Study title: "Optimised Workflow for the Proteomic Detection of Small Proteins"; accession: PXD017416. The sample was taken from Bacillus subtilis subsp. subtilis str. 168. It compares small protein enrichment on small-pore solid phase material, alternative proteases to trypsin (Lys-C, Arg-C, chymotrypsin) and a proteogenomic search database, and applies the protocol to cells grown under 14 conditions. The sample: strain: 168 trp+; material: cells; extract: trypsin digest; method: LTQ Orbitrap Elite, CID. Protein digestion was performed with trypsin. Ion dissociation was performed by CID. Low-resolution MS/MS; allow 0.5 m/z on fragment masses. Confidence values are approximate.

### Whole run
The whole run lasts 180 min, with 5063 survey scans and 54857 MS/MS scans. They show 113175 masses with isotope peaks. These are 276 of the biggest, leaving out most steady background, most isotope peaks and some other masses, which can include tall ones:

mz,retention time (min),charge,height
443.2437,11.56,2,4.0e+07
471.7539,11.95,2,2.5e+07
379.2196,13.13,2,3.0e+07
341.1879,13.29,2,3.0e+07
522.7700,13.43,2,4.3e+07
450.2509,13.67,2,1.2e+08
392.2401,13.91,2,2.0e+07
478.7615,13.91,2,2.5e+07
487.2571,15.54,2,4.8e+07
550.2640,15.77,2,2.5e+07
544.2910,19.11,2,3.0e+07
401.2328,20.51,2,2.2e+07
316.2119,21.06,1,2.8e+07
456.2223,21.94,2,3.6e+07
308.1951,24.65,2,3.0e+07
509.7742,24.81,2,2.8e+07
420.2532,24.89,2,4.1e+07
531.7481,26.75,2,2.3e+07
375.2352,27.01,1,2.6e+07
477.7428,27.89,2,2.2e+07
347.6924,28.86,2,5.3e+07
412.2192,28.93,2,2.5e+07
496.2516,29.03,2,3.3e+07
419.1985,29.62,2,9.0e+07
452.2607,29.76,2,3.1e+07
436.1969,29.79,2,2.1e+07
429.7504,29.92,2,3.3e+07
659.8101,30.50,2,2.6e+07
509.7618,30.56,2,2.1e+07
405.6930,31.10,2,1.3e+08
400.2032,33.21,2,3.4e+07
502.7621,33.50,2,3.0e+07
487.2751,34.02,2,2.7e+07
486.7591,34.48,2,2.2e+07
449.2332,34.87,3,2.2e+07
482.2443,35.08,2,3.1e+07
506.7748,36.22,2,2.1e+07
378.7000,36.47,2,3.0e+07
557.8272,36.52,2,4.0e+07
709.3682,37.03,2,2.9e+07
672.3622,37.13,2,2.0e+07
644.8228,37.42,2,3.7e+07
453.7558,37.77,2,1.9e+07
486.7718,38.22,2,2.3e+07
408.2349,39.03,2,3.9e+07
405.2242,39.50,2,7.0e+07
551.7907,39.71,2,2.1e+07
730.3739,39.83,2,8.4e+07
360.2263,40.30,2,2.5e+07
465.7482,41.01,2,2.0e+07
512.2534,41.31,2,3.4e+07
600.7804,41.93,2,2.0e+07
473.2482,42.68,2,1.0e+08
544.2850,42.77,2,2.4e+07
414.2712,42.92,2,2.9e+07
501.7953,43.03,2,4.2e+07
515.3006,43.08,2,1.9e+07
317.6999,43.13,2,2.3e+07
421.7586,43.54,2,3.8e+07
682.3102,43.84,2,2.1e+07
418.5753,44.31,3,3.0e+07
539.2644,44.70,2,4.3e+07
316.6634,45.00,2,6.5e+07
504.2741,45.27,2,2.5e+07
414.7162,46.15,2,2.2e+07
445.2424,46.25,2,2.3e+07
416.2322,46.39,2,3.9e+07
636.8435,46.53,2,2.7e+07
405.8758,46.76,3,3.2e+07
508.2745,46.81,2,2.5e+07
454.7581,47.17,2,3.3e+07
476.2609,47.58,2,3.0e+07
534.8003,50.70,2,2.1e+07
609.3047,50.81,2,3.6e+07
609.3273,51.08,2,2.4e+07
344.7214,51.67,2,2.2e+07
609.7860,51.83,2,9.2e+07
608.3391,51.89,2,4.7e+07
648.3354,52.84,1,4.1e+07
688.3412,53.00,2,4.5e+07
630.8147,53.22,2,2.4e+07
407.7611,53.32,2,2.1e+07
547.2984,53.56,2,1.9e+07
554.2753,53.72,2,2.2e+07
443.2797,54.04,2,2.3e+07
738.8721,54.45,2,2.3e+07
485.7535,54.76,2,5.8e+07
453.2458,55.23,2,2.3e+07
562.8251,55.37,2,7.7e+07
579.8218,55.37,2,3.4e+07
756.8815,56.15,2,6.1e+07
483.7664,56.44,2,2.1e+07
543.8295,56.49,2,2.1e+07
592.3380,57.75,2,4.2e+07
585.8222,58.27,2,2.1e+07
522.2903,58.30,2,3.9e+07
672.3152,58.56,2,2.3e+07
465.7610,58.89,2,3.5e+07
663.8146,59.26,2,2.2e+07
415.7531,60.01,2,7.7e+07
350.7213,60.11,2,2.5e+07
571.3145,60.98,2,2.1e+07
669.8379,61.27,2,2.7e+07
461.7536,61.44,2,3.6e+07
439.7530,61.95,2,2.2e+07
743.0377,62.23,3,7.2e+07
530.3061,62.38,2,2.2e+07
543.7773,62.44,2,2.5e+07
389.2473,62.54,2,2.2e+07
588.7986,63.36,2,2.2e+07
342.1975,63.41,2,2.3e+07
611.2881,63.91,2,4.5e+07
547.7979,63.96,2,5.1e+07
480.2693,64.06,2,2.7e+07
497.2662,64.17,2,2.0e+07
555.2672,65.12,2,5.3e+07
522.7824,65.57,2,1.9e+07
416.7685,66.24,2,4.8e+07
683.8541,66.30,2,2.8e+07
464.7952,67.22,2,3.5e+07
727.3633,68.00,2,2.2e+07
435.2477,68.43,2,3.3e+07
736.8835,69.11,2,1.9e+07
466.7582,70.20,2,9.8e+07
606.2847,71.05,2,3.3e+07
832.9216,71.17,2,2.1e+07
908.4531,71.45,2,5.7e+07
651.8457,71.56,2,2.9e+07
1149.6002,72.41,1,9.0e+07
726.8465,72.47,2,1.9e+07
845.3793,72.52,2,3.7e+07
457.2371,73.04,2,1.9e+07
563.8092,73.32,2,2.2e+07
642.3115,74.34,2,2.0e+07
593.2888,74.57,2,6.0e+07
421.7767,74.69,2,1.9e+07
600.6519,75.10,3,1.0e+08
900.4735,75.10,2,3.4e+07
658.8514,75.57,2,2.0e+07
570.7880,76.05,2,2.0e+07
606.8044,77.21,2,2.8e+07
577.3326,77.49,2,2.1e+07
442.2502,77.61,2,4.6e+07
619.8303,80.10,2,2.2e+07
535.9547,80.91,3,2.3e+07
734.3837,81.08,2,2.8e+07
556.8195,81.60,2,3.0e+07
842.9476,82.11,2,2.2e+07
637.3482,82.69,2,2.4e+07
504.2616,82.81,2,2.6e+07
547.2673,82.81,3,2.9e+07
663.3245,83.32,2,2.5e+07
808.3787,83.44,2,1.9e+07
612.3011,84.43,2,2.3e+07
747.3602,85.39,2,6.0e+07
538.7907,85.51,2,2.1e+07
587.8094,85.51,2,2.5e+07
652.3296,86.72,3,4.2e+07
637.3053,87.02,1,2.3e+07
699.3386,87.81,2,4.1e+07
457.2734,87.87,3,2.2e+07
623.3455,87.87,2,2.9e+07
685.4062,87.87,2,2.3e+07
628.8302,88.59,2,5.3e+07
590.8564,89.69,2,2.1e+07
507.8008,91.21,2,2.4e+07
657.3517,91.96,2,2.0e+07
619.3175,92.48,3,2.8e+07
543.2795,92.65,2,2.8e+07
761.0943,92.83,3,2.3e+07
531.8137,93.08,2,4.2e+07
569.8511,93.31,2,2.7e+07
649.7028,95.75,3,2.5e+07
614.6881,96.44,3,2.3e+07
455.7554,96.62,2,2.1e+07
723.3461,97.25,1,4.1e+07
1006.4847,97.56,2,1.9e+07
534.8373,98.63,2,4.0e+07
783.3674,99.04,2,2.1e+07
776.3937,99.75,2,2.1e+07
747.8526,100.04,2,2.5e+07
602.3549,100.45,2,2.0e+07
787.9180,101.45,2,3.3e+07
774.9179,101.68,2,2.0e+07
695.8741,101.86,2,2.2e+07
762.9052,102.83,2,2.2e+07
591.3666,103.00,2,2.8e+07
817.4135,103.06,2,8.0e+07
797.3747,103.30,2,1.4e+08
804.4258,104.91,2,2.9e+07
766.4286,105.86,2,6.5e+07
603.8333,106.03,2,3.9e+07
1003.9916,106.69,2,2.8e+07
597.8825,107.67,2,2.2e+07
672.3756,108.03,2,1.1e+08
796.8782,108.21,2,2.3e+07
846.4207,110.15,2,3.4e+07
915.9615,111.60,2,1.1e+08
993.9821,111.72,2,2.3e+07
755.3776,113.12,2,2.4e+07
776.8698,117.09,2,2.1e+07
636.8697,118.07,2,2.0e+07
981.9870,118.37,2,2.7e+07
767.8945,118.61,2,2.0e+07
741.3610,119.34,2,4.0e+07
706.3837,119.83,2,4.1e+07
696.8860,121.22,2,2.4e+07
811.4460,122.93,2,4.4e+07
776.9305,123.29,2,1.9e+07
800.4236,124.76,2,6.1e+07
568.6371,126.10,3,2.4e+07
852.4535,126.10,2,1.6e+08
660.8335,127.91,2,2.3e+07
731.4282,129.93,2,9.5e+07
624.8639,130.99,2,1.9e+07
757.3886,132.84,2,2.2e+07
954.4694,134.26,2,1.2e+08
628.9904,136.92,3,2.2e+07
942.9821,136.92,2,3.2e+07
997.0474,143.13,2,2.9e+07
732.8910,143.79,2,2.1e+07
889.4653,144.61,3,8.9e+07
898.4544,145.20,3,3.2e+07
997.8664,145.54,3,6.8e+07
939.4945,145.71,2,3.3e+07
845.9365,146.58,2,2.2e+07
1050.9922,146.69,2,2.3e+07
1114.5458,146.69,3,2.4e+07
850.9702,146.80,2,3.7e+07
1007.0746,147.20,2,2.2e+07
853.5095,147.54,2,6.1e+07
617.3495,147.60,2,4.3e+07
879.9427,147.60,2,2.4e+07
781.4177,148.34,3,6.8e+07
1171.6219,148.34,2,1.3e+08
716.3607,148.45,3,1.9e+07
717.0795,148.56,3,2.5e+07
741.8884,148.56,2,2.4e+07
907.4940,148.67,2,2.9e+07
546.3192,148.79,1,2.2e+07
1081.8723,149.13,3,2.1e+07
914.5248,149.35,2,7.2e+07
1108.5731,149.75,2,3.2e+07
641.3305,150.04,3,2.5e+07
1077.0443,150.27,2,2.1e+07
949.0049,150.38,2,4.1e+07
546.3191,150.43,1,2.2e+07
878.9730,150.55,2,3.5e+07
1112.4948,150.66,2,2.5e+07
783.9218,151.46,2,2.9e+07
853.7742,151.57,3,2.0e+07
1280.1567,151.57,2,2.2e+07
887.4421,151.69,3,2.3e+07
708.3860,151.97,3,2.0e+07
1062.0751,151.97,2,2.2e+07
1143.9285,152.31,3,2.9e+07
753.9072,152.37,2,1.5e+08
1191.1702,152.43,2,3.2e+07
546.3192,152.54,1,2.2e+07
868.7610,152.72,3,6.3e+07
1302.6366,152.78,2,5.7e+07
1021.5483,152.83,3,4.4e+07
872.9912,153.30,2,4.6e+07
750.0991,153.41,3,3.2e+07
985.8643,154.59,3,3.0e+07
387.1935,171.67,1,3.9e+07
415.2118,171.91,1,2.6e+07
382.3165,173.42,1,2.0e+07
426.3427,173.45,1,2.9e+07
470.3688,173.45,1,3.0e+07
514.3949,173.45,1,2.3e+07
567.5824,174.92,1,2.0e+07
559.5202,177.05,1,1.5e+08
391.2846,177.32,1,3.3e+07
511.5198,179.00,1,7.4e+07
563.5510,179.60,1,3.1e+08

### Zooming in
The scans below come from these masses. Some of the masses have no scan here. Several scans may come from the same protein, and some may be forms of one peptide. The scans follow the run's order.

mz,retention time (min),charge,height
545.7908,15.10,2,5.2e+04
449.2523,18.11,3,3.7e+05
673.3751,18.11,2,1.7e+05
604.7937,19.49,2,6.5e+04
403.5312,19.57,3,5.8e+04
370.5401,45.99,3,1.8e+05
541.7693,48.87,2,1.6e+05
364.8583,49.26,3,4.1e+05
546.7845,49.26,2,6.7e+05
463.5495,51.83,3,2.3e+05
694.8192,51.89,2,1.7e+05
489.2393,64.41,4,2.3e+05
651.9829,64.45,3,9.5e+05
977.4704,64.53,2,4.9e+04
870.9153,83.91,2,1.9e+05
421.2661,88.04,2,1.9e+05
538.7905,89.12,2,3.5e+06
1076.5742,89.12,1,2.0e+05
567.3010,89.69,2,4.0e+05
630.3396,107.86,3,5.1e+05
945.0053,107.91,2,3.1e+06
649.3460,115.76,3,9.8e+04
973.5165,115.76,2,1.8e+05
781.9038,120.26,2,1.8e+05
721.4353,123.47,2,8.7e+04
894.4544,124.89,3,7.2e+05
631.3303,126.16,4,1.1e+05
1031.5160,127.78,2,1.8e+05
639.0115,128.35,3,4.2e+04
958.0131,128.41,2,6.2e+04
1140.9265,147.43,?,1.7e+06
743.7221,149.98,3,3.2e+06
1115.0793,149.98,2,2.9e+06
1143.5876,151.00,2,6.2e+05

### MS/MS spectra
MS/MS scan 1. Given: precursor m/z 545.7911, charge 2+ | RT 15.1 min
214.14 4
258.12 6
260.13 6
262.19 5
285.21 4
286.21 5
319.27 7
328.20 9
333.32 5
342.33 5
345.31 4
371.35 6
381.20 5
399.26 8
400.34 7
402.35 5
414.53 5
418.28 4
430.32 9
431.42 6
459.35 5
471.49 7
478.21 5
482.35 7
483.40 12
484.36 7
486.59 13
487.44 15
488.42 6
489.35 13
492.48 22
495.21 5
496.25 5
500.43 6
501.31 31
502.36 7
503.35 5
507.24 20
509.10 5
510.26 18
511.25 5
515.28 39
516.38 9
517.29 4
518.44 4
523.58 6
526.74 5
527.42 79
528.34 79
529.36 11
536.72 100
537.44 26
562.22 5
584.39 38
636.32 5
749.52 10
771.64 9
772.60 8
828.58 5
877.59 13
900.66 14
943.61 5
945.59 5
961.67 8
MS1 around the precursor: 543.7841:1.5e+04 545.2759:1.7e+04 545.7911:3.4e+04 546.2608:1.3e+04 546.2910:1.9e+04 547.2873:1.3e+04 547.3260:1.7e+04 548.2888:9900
Peptide matches:
1) VNKLESTQTA: 99%
Fragment ions: p-H2O++ (536.72); b5+ (584.39); b9++ (501.31); y5+ (507.24); y9-H2O++ (487.44); b8+ (900.66); y8+ (877.59); y5-H2O+ (489.35); y7+ (749.52); y8-H2O++ (430.32); y3+ (319.27); b3+ (342.33); y4-H2O+ (402.35); y6+ (636.32); b2+ (214.14)

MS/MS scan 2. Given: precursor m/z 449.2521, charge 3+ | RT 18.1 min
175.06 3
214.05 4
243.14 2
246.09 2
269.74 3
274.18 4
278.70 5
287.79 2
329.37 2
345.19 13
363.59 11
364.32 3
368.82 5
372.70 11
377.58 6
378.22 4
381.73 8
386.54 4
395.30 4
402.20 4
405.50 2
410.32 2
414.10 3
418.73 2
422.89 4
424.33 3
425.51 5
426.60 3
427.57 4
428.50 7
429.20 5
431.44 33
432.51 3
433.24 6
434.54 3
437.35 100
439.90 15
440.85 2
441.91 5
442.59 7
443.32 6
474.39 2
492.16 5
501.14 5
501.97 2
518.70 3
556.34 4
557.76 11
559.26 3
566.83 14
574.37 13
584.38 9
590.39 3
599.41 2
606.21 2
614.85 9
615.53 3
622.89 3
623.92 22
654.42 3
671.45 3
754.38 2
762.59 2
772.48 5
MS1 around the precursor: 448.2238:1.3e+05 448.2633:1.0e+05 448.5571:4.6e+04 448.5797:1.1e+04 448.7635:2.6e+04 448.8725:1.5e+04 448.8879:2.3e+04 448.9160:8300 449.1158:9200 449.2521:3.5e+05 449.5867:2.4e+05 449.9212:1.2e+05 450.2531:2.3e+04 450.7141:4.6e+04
Compared with scan 1, the neutral mass is about 255.17 Da heavier. Recurring here: that scan's b2+ and b5+. Moved by the same mass: that scan's y3+ to 574.37 (y5+ here).
Peptide matches:
1) VNKLESTQTAVR: 99%
Fragment ions: b4-H2O+ or y8-H2O++ (437.35); y11++ (623.92); y10++ (566.83); y3+ (345.19); y5+ (574.37); y10-H2O++ (557.76); y11-H2O++ (614.85); b5+ (584.38); y7++ (381.73); b7+ (772.48); b2+ (214.05); y2+ (274.18); b6+ (671.45); y1+ (175.06)

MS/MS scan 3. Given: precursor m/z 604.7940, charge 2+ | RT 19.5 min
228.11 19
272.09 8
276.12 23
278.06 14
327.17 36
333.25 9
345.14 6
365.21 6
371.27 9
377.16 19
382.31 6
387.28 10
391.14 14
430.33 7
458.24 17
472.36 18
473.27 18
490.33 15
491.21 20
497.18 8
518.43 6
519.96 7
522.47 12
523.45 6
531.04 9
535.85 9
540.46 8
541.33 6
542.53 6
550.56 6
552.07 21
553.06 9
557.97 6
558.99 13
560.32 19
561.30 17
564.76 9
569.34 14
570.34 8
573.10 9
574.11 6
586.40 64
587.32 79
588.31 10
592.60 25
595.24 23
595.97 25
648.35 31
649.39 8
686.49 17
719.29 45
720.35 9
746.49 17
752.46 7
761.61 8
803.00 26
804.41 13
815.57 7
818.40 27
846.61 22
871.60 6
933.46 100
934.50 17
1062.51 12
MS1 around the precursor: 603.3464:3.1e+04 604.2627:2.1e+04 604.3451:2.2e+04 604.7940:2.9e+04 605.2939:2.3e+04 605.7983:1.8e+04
Peptide matches:
1) FKDVAGADEEK: 99%
Fragment ions: y9+ (933.46); y7+ (719.29); y6+ (648.35); y8+ (818.40); p-H2O++ (595.97); y2+ or b2+ (276.12); b4-NH3+ (473.27); y9+ isotope (934.50); b4+ (490.33); b3+ (391.14); b8+ (804.41); b10+ (1062.51); y7+ isotope (720.35); y6+ isotope (649.39)

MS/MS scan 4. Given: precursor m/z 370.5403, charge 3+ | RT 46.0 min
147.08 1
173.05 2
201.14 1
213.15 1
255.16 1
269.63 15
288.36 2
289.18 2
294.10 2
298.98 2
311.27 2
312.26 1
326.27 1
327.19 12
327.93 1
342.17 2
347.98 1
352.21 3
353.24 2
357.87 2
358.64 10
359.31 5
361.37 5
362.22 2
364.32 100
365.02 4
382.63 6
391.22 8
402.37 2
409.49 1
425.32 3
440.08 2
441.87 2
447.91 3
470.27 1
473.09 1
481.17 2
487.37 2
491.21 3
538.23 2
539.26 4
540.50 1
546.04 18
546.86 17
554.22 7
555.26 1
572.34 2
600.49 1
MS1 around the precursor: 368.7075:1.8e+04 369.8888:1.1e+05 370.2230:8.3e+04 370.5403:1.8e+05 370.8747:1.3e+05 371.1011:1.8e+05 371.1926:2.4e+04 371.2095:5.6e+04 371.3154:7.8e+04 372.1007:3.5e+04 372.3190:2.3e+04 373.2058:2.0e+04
Peptide matches:
1) QSIQDIHIR: 99%
Fragment ions: p-H2O+++ (364.32); y4++ (269.63); y5++ (327.19); y6++ (391.22); b5-H2O+ (554.22); y7++ (447.91); y8++ (491.21); y3+ (425.32); b5+ (572.34); b5-H2O+ isotope (555.26)

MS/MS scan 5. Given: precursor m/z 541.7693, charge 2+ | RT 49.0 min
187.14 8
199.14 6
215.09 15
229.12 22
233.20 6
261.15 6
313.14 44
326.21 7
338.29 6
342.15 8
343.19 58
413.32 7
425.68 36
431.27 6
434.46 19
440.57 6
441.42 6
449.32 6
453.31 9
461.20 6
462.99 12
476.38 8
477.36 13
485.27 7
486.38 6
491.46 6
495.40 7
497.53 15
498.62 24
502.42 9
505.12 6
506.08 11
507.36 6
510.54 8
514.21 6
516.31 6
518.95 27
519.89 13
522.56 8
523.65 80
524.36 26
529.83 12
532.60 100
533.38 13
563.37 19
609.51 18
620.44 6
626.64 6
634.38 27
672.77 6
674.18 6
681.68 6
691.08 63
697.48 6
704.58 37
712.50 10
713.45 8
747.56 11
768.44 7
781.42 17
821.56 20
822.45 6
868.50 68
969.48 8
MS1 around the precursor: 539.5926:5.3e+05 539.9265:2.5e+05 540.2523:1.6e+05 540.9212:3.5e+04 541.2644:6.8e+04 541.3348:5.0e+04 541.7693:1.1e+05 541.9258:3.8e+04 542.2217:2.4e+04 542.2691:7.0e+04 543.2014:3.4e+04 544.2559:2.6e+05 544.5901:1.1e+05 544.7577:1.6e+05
Peptide matches:
1) ITSFAEQMR: 99%
Fragment ions: p-H2O++ (532.60); y7+ (868.50); y5+ (634.38); y4+ (563.37); y6+ (781.42); b2+ (215.09); b5-H2O+ (502.42); a2+ (187.14); y8+ (969.48); y8++ (485.27); b4-H2O+ (431.27); b4+ (449.32)

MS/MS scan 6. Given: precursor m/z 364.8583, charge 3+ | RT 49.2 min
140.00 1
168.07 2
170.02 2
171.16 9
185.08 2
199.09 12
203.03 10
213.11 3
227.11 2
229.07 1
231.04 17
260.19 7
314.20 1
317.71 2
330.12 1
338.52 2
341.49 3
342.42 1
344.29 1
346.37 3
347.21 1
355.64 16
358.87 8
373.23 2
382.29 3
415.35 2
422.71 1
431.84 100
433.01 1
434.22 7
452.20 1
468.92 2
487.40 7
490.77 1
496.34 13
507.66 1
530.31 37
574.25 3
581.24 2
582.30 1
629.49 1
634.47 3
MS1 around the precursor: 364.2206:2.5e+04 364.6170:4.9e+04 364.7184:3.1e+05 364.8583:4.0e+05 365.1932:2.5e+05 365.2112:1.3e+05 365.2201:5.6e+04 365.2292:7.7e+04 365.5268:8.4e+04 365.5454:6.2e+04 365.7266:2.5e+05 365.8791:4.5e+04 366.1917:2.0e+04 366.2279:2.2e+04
Peptide matches:
1) TEVEDMLKK: 99%
Fragment ions: y7++ (431.84); b2+ (231.04); y8++ (496.34); a2+ (203.03); p-H2O+++ (358.87); y8-H2O++ (487.40); y4++ (260.19); y6++ (382.29); y5+ (634.47); b2-H2O+ (213.11); b5+ (574.25); y6-H2O++ (373.23); y5++ (317.71)

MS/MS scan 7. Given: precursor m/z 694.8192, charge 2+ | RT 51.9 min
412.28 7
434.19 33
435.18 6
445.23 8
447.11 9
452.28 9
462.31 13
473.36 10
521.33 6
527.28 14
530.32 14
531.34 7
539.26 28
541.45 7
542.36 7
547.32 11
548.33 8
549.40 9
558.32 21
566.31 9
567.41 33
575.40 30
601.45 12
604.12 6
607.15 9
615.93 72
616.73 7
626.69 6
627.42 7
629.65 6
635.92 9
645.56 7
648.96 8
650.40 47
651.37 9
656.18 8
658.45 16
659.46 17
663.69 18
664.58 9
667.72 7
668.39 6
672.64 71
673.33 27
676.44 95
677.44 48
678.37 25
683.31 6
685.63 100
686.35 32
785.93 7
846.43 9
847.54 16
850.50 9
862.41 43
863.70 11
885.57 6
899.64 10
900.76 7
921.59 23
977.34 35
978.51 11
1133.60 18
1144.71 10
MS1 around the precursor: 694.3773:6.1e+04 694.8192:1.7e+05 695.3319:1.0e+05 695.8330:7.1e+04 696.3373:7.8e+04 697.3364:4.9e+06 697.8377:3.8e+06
Peptide matches:
1) [Carbamidomethyl]-TPGVDWHSGYGR: 85%
Fragment ions: p-H2O++ (685.63); y6+ (676.44); y11++ (615.93); y6+ isotope (677.44); y7+ (862.41); y8+ (977.34); y4-H2O+ (434.19); y10++ (567.41); y5+ (539.26); y10+ (1133.60); b5+ (527.28); y8+ isotope (978.51); y4+ (452.28); b7+ (850.50); b4+ (412.28); y5-H2O+ (521.33)

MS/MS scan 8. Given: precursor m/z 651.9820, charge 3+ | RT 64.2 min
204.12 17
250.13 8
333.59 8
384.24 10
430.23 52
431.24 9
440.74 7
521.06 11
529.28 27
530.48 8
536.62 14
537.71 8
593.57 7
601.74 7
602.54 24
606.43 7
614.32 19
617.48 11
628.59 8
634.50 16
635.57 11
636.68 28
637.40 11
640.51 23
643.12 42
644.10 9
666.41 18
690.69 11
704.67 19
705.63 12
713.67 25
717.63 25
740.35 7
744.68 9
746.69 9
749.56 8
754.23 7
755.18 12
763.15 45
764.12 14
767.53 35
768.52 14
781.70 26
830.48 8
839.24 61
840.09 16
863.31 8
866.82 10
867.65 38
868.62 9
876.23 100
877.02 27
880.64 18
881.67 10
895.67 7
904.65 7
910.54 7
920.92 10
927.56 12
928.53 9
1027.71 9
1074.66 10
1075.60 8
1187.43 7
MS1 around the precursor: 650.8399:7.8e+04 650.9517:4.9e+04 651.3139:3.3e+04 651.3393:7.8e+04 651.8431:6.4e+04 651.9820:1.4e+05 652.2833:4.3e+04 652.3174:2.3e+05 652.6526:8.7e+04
Peptide matches:
1) NYDKDQYFLTHVPEGK: 99%
Fragment ions: b14++ (876.23); y14++ (839.24); y4+ (430.23); b12++ (763.15); y7+ (767.53); y5+ (529.28); y13++ (781.70); y12++ (717.63); b11++ (713.67); y15+++ (614.32); y6+ (666.41); y8+ (880.64); y2+ (204.12); y7+ isotope (768.52); b7+ (927.56); y8+ isotope (881.67); y7++ (384.24); y15++ (920.92); b8+ (1074.66); y9+ (1027.71); y4+ isotope (431.24); b7+ isotope (928.53); b8+ isotope (1075.60); y7-H2O+ (749.56); y5+ isotope (530.48); a2+ (250.13); b15++ (904.65); b9+ (1187.43); b15-H2O++ (895.67); y8++ (440.74)

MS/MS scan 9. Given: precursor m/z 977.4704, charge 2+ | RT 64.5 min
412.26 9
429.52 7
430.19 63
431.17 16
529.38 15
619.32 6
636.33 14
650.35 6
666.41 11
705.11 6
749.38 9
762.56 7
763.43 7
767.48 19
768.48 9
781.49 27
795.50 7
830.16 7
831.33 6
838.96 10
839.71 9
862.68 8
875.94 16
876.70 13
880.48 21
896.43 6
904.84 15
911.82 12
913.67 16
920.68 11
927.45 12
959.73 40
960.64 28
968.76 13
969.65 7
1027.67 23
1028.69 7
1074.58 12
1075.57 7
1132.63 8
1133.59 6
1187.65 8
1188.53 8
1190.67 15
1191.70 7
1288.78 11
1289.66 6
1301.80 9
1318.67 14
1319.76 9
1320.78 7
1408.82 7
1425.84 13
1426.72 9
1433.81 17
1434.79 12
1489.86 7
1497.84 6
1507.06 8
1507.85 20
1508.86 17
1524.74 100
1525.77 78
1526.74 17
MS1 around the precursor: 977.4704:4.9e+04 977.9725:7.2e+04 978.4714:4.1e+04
The same neutral mass as scan 8, at another charge and at about the same time. The peaks in common include that scan's y5+, y6+, y7+, y8+, y9+, y13++, y14++ and y15++.
Peptide matches:
1) NYDKDQYFLTHVPEGK: 99%
Fragment ions: b12+ (1524.74); b12+ isotope (1525.77); y4+ (430.19); y13++ (781.49); y9+ (1027.67); y8+ (880.48); b12-NH3+ (1507.85); y7+ (767.48); y12+ (1433.81); b12-NH3+ isotope (1508.86); b14++ (875.94); y4+ isotope (431.17); y10+ (1190.67); y5+ (529.38); y11+ (1318.67); b5+ (636.33); p-H2O++ (968.76); b11+ (1425.84); b8+ (1074.58); y12+ isotope (1434.79); b7+ (927.45); y15++ (920.68); b10+ (1288.78); y6+ (666.41); y14++ (838.96); y7+ isotope (768.48); y4-H2O+ (412.26); y7-H2O+ (749.38); y11+ isotope (1319.76); y11-NH3+ (1301.80); b11+ isotope (1426.72); b9+ (1187.65); y8-H2O+ (862.68); b9+ isotope (1188.53); y10+ isotope (1191.70); b8+ isotope (1075.57); b11-NH3+ (1408.82); y14-H2O++ (830.16); y9+ isotope (1028.69); b10+ isotope (1289.66); b5-NH3+ (619.32)

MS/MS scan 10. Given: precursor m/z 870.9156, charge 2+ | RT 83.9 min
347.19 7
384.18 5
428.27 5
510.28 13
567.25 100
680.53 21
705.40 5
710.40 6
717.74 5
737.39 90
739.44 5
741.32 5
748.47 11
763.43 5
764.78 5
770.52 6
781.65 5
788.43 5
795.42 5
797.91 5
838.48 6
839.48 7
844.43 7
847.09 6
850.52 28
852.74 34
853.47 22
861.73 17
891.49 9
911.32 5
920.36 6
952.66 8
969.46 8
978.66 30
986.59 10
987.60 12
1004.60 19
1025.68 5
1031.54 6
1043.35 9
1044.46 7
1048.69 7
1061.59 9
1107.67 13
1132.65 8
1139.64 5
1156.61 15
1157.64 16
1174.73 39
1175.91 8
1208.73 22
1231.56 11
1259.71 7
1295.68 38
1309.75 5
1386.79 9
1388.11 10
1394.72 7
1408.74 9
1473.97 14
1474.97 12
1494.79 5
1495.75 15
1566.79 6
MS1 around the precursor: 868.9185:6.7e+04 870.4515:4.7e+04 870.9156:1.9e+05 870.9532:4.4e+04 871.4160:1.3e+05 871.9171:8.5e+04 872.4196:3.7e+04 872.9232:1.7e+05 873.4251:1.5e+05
Peptide matches:
1) MNSLSTEQLGIGYGDR: 99%
Fragment ions: y5+ (567.25); y7+ (737.39); b11+ (1174.73); y12+ (1295.68); y9+ (978.66); y8+ (850.52); y11+ (1208.73); y6+ (680.53); b9+ (1004.60); b11-NH3+ (1157.64); b11-H2O+ (1156.61); y14+ (1495.75); y10+ (1107.67); y4+ (510.28); b9-NH3+ (987.60); b12+ (1231.56); y14++ (748.47); b9-H2O+ (986.59); y13+ (1408.74); b8+ (891.49); b10+ (1061.59); b10-H2O+ (1043.35); b11+ isotope (1175.91); b13+ (1394.72); y3+ (347.19); b15+ (1566.79); b7+ (763.43); b4-H2O+ (428.27)

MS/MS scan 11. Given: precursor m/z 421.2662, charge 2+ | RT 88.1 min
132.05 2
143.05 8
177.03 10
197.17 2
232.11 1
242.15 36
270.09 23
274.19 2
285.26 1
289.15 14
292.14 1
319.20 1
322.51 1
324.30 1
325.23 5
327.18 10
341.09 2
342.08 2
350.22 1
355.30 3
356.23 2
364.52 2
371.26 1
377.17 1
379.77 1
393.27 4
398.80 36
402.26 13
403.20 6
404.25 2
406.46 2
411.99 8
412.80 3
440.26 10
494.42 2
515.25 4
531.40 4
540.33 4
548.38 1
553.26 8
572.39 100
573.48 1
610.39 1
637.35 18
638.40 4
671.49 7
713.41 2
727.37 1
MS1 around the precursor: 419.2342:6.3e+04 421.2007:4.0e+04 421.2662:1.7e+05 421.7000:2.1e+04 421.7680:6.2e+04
Peptide matches:
1) [Carbamidomethyl]-IVGLLGGR: 70%
Fragment ions: y6+ (572.39); a2+ (242.15); b2+ (270.09); y3+ (289.15); y4+ (402.26); b3+ (327.18); b4+ (440.26); a1+ (143.05); b5+ (553.26); y7+ (671.49); y5+ (515.25); y6+ isotope (573.48)

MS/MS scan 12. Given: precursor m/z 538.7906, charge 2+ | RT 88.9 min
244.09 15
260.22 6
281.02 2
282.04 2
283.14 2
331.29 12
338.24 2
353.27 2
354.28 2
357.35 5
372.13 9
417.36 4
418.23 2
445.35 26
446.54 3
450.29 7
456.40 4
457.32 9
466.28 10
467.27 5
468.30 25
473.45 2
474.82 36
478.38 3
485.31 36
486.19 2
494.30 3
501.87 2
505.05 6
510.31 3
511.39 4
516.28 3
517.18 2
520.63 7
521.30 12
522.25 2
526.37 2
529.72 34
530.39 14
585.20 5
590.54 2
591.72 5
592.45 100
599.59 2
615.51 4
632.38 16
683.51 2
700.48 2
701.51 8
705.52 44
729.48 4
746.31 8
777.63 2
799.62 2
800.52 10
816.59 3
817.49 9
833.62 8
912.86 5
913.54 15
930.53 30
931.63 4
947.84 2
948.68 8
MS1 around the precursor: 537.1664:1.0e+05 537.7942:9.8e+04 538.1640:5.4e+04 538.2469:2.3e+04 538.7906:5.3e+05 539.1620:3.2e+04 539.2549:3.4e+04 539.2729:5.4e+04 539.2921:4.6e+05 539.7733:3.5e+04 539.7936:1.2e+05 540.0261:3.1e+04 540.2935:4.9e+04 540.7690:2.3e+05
Peptide matches:
1) GADQIFNALK: 99%
Fragment ions: y5+ (592.45); y6+ (705.52); y8++ (474.82); b5+ (485.31); p-H2O++ (529.72); b9+ (930.53); y4+ (445.35); b5-NH3+ (468.30); b6+ (632.38); b3+ (244.09); b9-NH3+ (913.54); y3+ (331.29); b8-NH3+ (800.52); a5+ (457.32); b4+ (372.13); b8+ (817.49); b7+ (746.31); y8+ (948.68); y7+ (833.62); y2+ (260.22); y7++ (417.36); b7-NH3+ (729.48); y4+ isotope (446.54); y9++ (510.31); y7-NH3+ (816.59); b5+ isotope (486.19)

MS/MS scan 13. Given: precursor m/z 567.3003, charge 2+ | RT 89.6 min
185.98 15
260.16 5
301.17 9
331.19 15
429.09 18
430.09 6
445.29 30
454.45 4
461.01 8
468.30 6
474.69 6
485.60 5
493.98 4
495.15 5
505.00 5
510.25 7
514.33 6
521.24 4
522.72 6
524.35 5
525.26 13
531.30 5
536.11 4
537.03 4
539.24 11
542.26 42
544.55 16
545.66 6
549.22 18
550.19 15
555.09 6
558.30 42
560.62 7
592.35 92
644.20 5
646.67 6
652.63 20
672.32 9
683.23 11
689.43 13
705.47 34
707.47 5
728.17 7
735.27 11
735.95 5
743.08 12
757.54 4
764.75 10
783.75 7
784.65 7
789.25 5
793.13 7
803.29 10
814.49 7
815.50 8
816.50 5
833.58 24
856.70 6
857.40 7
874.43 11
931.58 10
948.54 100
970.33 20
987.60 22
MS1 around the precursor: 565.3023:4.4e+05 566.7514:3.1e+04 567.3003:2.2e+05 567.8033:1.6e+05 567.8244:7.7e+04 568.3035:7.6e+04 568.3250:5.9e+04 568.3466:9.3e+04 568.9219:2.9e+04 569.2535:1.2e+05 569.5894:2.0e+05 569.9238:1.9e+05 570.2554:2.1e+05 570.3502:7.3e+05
Relative to scan 12, the neutral mass is about 57.02 Da heavier. The peaks in common include that scan's y2+, y3+, y4+, y5+, y6+, y7+, y8+ and y9++. Moved by the same mass: scan 12's b3+ to 301.17, b4+ to 429.09, b5+ to 542.26, b6+ to 689.43, b7+ to 803.29.
Peptide matches:
1) [Carbamidomethyl]-GADQIFNALK: 70%
Fragment ions: y8+ (948.54); y5+ (592.35); b5+ (542.26); p-H2O++ (558.30); y6+ (705.47); y4+ (445.29); y7+ (833.58); b9+ (987.60); b9-NH3+ (970.33); b4+ (429.09); b2+ (185.98); y3+ (331.19); b5-NH3+ (525.26); b6+ (689.43); b8+ (874.43); b7+ (803.29); y8-NH3+ (931.58); b3+ (301.17); b6-NH3+ (672.32); y9++ (510.25); b8-NH3+ (857.40); b4+ isotope (430.09); a5+ (514.33); y2+ (260.16); b5-H2O+ (524.35)

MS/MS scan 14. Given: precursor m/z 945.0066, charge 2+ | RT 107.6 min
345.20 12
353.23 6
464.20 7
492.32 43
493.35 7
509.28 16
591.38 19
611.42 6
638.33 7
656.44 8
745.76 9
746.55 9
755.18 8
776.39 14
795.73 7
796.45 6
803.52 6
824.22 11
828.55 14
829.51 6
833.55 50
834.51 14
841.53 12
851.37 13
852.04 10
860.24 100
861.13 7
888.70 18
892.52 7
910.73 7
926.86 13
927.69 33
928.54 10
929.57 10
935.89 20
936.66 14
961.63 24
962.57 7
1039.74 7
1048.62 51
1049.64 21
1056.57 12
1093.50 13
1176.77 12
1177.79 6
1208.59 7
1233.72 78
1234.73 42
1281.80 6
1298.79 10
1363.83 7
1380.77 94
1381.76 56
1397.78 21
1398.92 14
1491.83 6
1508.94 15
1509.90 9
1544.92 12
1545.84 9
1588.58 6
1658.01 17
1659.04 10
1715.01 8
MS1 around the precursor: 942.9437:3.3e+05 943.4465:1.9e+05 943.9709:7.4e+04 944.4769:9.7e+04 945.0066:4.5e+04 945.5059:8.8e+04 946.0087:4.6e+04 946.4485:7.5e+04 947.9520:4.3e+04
Peptide matches:
1) LGPLQFGQSQGGQVFLGR: 99%
Fragment ions: y16++ (860.24); y13+ (1380.77); y12+ (1233.72); y13+ isotope (1381.76); y10+ (1048.62); y8+ (833.55); y4+ (492.32); y12+ isotope (1234.73); y9+ (961.63); b14+ (1397.78); y10+ isotope (1049.64); p-H2O++ (935.89); y5+ (591.38); y17++ (888.70); b16+ (1658.01); b5+ (509.28); y14+ (1508.94); b14+ isotope (1398.92); y8+ isotope (834.51); y7+ (776.39); b10+ (1056.57); y3+ (345.20); b15+ (1544.92); b8+ (841.53); y11+ (1176.77); b16+ isotope (1659.04); b13+ (1298.79); b15+ isotope (1545.84); y14+ isotope (1509.90); b17+ (1715.01); b6+ (656.44); y14++ (755.18); b9-H2O+ (910.73); y9+ isotope (962.57); y4+ isotope (493.35); y13-NH3+ (1363.83); b6-H2O+ (638.33); y11+ isotope (1177.79); a4+ (353.23); b13-NH3+ (1281.80); y14-NH3+ (1491.83)

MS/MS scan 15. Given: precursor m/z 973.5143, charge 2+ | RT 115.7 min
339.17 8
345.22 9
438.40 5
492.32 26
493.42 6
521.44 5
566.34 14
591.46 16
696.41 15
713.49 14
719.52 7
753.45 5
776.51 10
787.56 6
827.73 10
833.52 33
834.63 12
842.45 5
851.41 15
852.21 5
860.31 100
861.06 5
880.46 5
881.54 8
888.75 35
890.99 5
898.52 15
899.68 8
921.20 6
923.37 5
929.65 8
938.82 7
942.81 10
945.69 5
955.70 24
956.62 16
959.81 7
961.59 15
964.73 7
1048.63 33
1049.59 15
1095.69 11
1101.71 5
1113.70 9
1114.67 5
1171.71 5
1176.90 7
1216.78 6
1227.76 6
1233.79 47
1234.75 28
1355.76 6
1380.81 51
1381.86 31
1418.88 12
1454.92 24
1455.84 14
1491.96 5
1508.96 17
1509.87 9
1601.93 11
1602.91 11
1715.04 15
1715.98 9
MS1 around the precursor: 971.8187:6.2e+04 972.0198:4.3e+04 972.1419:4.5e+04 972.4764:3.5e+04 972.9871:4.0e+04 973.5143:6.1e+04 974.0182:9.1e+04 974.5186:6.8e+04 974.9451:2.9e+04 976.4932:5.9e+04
Relative to scan 14, the neutral mass is about 57.02 Da heavier. The peaks in common include that scan's y8+, y9+, y10+, y12+, y13+, y14+, y16++ and y17++. Moved by the same mass: scan 14's b5+ to 566.34, b6+ to 713.49, b8+ to 898.52, b10+ to 1113.70, b13+ to 1355.76.
Peptide matches:
1) [Carbamidomethyl]-LGPLQFGQSQGGQVFLGR: 85%
Fragment ions: y16++ (860.31); y13+ (1380.81); y12+ (1233.79); y17++ (888.75); y10+ (1048.63); y8+ (833.52); y13+ isotope (1381.86); y12+ isotope (1234.75); y4+ (492.32); b14+ (1454.92); y14+ (1508.96); y5+ (591.46); b6-NH3+ (696.41); y9+ (961.59); b16+ (1715.04); b8+ (898.52); y10+ isotope (1049.59); b14+ isotope (1455.84); b5+ (566.34); b6+ (713.49); y8+ isotope (834.63); b15+ (1601.93); b15+ isotope (1602.91); b10-H2O+ (1095.69); y7+ (776.51); b16+ isotope (1715.98); y14+ isotope (1509.87); b10+ (1113.70); y3+ (345.22); b8+ isotope (899.68); b8-NH3+ (881.54); p-H2O++ (964.73); y6+ (719.52); b13+ (1355.76); b12+ (1227.76); y12-NH3+ (1216.78); y4+ isotope (493.42); b7-NH3+ (753.45); y14-NH3+ (1491.96); b8-H2O+ (880.46); b10+ isotope (1114.67); b4+ (438.40)

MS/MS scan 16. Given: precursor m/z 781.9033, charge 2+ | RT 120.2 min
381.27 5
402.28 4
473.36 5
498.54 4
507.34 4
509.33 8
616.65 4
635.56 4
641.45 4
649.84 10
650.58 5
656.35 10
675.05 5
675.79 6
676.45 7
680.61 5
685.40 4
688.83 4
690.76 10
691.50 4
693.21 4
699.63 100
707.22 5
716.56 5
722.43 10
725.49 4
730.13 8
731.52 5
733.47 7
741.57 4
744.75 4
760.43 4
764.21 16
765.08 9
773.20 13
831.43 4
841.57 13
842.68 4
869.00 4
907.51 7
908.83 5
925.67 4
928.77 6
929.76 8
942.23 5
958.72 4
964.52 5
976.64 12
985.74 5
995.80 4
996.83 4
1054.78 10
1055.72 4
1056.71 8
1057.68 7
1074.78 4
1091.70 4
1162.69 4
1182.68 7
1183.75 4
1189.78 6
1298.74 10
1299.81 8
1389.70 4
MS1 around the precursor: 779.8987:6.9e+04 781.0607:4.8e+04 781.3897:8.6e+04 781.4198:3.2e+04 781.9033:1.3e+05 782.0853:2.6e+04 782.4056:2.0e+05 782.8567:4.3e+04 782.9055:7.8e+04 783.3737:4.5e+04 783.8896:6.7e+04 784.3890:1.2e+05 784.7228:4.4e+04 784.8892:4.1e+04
Against scan 14, the neutral mass is about 326.21 Da lighter. Shared peaks include scan 14's b5+, b6+, b8+, b10+ and b13+. Shifted by that mass: scan 14's y8+ to 507.34 (y5+ here), y9+ to 635.56 (y6+ here), y10+ to 722.43 (y7+ here), y12+ to 907.51 (y9+ here), y13+ to 1054.78 (y10+ here).
Peptide matches:
1) LGPLQFGQSQGGQVF: 99%
Fragment ions: p-H2O++ (773.20); b8+ (841.57); y7+ (722.43); b6+ (656.35); y10+ (1054.78); b13+ (1298.74); b13+ isotope (1299.81); b10+ (1056.71); b5+ (509.33); y11+ (1182.68); y9+ (907.51); b4+ (381.27); y5+ (507.34); b8+ isotope (842.68); y11+ isotope (1183.75); y6+ (635.56); y10+ isotope (1055.72)

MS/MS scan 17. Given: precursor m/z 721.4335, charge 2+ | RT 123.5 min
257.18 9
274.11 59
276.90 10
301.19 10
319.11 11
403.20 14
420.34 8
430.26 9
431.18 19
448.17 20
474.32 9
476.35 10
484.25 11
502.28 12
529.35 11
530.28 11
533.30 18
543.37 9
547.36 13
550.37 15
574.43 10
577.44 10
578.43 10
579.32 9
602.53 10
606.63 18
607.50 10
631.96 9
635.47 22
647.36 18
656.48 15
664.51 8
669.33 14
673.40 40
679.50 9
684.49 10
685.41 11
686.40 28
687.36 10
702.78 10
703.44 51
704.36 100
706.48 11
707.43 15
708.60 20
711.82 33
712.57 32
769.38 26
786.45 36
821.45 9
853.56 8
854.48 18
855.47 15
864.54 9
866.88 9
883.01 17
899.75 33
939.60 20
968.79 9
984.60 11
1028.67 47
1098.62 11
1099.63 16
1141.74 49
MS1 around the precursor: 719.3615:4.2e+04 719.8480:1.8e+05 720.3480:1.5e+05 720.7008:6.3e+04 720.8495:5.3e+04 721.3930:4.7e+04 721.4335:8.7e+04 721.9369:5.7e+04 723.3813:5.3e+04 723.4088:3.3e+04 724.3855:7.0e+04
Peptide matches:
1) [Carbamidomethyl]-DKLELIAQTLLK: 70%
2) D[Carbamidomethyl]KLELIAQTLLK: 5%
Fragment ions for the leading candidate: y10+ (1141.74); y9+ (1028.67); y6+ (673.40); y7+ (786.45); y8+ (899.75); b6+ (769.38); y11++ (635.47); b5+ or y6-NH3+ (656.48); y5+ (602.53); b2+ (301.19); y4+ (474.32); b4+ (543.37)

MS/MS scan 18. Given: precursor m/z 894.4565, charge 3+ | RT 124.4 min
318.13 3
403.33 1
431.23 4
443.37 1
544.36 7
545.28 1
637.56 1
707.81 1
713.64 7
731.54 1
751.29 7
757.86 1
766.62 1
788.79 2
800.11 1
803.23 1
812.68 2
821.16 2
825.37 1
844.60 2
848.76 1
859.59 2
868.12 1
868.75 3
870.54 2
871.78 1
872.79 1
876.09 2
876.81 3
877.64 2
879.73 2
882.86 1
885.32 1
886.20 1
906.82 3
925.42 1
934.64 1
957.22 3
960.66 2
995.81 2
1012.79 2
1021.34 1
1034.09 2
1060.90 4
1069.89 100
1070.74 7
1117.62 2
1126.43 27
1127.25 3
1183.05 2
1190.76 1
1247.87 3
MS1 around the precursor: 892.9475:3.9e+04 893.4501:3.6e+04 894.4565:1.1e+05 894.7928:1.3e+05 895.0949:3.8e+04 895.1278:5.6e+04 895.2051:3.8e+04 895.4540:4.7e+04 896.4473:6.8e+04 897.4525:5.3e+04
Peptide matches:
1) DMAILPQTPEAPSGLTVHELVSYGR: 90%
Fragment ions: y20++ (1069.89); y21++ (1126.43); y20+++ (713.64); b5+ (544.36); b4+ (431.23); b3+ (318.13); y17++ (906.82); y18++ (957.22); y22++ (1183.05); b5+ isotope (545.28)

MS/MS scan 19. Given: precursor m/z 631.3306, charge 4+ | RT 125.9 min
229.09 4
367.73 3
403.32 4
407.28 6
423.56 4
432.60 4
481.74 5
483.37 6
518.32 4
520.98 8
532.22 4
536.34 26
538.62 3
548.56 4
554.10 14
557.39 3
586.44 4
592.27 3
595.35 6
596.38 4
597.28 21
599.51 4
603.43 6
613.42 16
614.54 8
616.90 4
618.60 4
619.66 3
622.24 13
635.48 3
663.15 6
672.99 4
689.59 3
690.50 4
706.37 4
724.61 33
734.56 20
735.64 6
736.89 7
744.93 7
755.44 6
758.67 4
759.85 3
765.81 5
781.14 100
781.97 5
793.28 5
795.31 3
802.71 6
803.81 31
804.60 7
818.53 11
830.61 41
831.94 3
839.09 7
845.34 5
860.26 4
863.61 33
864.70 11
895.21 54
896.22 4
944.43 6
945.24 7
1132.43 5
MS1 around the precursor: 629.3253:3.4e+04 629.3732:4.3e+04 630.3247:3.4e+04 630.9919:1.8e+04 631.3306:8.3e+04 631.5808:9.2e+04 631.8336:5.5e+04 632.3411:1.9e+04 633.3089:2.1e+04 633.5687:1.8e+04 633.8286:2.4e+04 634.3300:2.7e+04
Peptide matches:
1) FKDVAGADEEKQELVEVVEFLK: 99%
Fragment ions: b14++ (781.14); b16++ (895.21); b15++ (830.61); b13++ (724.61); y7+ (863.61); y4+ (536.34); b16+++ (597.28); y6+ (734.56); b15+++ (554.10); y7+ isotope (864.70); y3+ (407.28); y6+ isotope (735.64); y14++ (860.26); y5+ (635.48); b7+ (689.59)

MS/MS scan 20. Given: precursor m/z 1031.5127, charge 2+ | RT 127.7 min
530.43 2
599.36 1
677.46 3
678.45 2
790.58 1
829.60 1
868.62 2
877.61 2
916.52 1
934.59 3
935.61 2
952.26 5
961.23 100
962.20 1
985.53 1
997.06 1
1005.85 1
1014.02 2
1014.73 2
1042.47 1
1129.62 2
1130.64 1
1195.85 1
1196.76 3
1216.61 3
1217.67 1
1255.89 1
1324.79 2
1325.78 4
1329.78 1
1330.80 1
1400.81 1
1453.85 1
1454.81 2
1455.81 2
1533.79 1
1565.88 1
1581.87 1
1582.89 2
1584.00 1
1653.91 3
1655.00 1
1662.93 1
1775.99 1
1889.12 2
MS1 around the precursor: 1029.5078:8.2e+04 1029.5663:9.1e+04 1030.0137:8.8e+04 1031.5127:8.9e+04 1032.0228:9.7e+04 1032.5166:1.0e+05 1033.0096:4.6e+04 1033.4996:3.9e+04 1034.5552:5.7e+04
Peptide matches:
1) AAPGLAQEEC[Carbamidomethyl]TGSLFELLR: 90%
Fragment ions: y5+ (677.46); y8+ (934.59); y11+ (1324.79); y7+ (877.61); y4+ (530.43); y6+ (790.58)

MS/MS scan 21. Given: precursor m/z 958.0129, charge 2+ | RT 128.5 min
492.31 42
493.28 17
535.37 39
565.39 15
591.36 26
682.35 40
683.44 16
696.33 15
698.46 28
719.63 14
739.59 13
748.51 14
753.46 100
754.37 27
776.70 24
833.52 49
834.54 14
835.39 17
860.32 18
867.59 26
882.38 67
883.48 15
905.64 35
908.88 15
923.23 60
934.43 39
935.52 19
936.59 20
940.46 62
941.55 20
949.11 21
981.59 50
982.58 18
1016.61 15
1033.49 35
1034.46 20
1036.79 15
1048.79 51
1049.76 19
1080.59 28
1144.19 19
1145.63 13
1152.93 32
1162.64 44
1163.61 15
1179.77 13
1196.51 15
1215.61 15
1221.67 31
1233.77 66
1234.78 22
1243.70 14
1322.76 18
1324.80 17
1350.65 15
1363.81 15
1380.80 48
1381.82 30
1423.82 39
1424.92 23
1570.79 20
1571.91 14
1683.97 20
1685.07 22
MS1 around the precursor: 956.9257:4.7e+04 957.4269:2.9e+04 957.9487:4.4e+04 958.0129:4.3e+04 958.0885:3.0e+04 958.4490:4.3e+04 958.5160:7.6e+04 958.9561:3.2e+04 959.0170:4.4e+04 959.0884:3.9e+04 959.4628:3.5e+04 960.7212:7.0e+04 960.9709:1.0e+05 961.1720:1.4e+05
Against scan 14, this peptide measures about 26.01 Da heavier. Shared peaks include that scan's y4+, y5+, y7+, y8+, y10+, y12+, y13+ and y16++. Moved by the same mass: scan 14's b5+ to 535.37, b6+ to 682.35, b8+ to 867.59, b13+ to 1324.80, b14+ to 1423.82.
Peptide matches:
1) [Delta:H(2)C(2)]-LGPLQFGQSQGGQVFLGR: 90%
Fragment ions: y12+ (1233.77); y10+ (1048.79); y8+ (833.52); y13+ (1380.80); y4+ (492.31); b6+ (682.35); b14+ (1423.82); b5+ (535.37); y13+ isotope (1381.82); b8+ (867.59); y5+ (591.36); y7+ (776.70); b14+ isotope (1424.92); y12+ isotope (1234.78); b16+ isotope (1685.07); p-H2O++ (949.11); b9-H2O+ (936.59); b16+ (1683.97); b15+ (1570.79); y10+ isotope (1049.76); y16++ (860.32); b13+ (1324.80); y4+ isotope (493.28); b6+ isotope (683.44); y13-NH3+ (1363.81); b12+ (1196.51); y12-H2O+ (1215.61); y6+ (719.63); y8+ isotope (834.54); b15+ isotope (1571.91); b7+ (739.59); b12-NH3+ (1179.77)

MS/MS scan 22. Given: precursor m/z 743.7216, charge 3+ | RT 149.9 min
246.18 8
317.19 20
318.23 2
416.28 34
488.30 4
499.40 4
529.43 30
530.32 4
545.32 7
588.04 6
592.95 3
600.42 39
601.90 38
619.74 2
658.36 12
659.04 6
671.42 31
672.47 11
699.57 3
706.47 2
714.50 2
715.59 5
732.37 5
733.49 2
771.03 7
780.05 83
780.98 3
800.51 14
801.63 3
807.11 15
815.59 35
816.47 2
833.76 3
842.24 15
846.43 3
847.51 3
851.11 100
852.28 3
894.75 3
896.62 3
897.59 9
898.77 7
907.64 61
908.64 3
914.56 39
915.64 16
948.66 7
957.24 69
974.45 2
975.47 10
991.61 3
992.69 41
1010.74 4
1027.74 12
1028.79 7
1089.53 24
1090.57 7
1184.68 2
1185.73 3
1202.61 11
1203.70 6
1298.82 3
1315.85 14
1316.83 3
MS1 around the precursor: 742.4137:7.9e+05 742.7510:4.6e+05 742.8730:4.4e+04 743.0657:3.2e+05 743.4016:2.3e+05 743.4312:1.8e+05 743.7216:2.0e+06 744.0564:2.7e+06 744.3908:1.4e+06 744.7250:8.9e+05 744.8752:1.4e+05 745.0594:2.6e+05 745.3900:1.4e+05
Peptide matches:
1) TPGFSGADLENLLNEAALVAAR: 99%
Fragment ions: b17++ (851.11); b15++ (780.05); b19++ (957.24); b18++ (907.64); b20++ (992.69); y6+ (600.42); y9+ (914.56); b12++ (601.90); b16++ (815.59); y4+ (416.28); y7+ (671.42); y5+ (529.43); b11+ (1089.53); y3+ (317.19); y9+ isotope (915.64); y16++ or b17-H2O++ (842.24); b13+ (1315.85); y8+ (800.51); b13++ (658.36); y10+ (1027.74); b12+ (1202.61); y7+ isotope (672.47); b10+ (975.47); y9-NH3+ (897.59); y2+ (246.18); b11++ (545.32); b15-H2O++ (771.03); b11+ isotope (1090.57); y10+ isotope (1028.79); b12+ isotope (1203.70); b14++ (715.59); y5+ isotope (530.32); b13+ isotope (1316.83); b9+ (846.43); y9-H2O+ (896.62); b12-H2O++ (592.95); y8+ isotope (801.63); b14-H2O++ (706.47); b12-H2O+ (1184.68)

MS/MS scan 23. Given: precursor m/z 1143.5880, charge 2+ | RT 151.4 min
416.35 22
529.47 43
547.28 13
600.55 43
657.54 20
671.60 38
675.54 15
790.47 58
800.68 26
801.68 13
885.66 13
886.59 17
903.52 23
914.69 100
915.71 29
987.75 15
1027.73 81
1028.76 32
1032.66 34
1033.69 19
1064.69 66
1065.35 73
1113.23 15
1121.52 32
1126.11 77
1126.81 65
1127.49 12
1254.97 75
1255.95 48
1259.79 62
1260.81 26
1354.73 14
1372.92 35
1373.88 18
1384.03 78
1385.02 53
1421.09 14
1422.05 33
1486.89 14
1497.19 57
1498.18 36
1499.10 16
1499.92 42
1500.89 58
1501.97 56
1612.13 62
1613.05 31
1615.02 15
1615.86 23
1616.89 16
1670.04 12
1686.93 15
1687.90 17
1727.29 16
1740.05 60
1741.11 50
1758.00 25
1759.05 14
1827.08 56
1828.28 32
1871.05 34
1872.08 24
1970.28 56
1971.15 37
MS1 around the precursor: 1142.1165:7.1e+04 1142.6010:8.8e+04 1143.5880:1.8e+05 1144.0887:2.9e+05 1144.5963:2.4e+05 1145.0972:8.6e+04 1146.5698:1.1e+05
Relative to scan 22, this peptide measures about 57.02 Da heavier. The peaks in common include that scan's y4+, y5+, y6+, y7+, y8+, y9+ and y10+. Moved by the same mass: scan 22's b9+ to 903.52, b10+ to 1032.66, b12+ to 1259.79, b13+ to 1372.92.
Peptide matches:
1) [Carbamidomethyl]-TPGFSGADLENLLNEAALVAAR: 85%
Fragment ions: y9+ (914.69); y10+ (1027.73); y13+ (1384.03); y12+ (1254.97); y21++ (1064.69); y15+ (1612.13); b12+ (1259.79); y17+ (1740.05); b8+ (790.47); y14+ (1497.19); y18+ (1827.08); b19+ (1970.28); y13+ isotope (1385.02); y17+ isotope (1741.11); y12+ isotope (1255.95); y6+ (600.55); y5+ (529.47); y7+ (671.60); b19+ isotope (1971.15); y14+ isotope (1498.18); b13+ (1372.92); b10+ (1032.66); b18+ (1871.05); y10+ isotope (1028.76); y18+ isotope (1828.28); y15+ isotope (1613.05); y9+ isotope (915.71); y8+ (800.68); b12+ isotope (1260.81); b17+ (1758.00); b18+ isotope (1872.08); b15+ (1615.86); b9+ (903.52); y4+ (416.35); b7-H2O+ (657.54); b10+ isotope (1033.69); b13+ isotope (1373.88); b9-NH3+ (886.59); b16+ isotope (1687.90); b15+ isotope (1616.89); y19++ (987.75); b16+ (1686.93); b7+ (675.54); b14+ (1486.89); b17+ isotope (1759.05); y8+ isotope (801.68); b9-H2O+ (885.66); b5+ (547.28); b16-NH3+ (1670.04)

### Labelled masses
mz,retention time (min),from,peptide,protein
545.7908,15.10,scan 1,VNKLESTQTA,wprA
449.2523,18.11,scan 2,VNKLESTQTAVR,wprA
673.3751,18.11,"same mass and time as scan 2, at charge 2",VNKLESTQTAVR,wprA
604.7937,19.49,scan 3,FKDVAGADEEK,ftsH
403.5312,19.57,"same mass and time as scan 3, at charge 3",FKDVAGADEEK,ftsH
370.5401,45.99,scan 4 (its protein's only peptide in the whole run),QSIQDIHIR,yxeC (rests on one peptide)
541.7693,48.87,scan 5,ITSFAEQMR,gamR
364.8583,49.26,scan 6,TEVEDMLKK,wprA
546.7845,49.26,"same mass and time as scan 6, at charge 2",TEVEDMLKK,wprA
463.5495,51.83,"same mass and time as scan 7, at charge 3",[Carbamidomethyl]-TPGVDWHSGYGR,wprA
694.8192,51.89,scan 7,[Carbamidomethyl]-TPGVDWHSGYGR,wprA
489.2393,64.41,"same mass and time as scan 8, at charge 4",NYDKDQYFLTHVPEGK,ftsH
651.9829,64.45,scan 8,NYDKDQYFLTHVPEGK,ftsH
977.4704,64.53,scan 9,NYDKDQYFLTHVPEGK,ftsH
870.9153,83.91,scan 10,MNSLSTEQLGIGYGDR,fhuC
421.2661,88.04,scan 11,[Carbamidomethyl]-IVGLLGGR (uncertain),"ftsH, if the peptide is right"
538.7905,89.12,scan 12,GADQIFNALK,ftsH
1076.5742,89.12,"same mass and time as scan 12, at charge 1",GADQIFNALK,ftsH
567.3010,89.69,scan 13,[Carbamidomethyl]-GADQIFNALK (uncertain),"ftsH, if the peptide is right"
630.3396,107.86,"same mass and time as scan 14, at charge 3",LGPLQFGQSQGGQVFLGR,ftsH
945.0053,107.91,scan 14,LGPLQFGQSQGGQVFLGR,ftsH
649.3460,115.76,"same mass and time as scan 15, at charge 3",[Carbamidomethyl]-LGPLQFGQSQGGQVFLGR,ftsH
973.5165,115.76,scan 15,[Carbamidomethyl]-LGPLQFGQSQGGQVFLGR,ftsH
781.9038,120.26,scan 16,LGPLQFGQSQGGQVF,ftsH
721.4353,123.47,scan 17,[Carbamidomethyl]-DKLELIAQTLLK (uncertain),"ftsH, if the peptide is right"
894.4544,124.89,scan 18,DMAILPQTPEAPSGLTVHELVSYGR,fhuC
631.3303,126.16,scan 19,FKDVAGADEEKQELVEVVEFLK,ftsH
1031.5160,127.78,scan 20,AAPGLAQEEC[Carbamidomethyl]TGSLFELLR,gamR
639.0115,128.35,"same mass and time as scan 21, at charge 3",[Delta:H(2)C(2)]-LGPLQFGQSQGGQVFLGR,ftsH
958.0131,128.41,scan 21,[Delta:H(2)C(2)]-LGPLQFGQSQGGQVFLGR,ftsH
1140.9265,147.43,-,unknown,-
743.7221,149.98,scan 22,TPGFSGADLENLLNEAALVAAR,ftsH
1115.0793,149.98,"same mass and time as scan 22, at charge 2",TPGFSGADLENLLNEAALVAAR,ftsH
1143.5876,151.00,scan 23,[Carbamidomethyl]-TPGFSGADLENLLNEAALVAAR,ftsH

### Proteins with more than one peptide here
- Scans 1, 2, 6 and 7: 4 peptides of Cell wall-associated protease (wprA, P54423). These scans cover residues 673-681, 711-722 and 738-749 of its 894 residues.
- Scans 3, 8, 9, 12, 14, 15, 16, 19, 21, 22 and 23: 7 peptides of ATP-dependent zinc metalloprotease FtsH (ftsH, P37476). These scans cover residues 69-94, 160-181, 362-383 and 520-537 of its 637 residues. Scans 11, 13 and 17 may belong here too.
- Scans 5 and 20: 2 peptides of HTH-type transcriptional repressor GamR (gamR, O31459). These scans cover residues 80-88 and 145-163 of its 235 residues.
- Scans 10 and 18: 2 peptides of Iron(3+)-hydroxamate import ATP-binding protein FhuC (fhuC, P49938). These scans cover residues 1-16 and 78-102 of its 269 residues.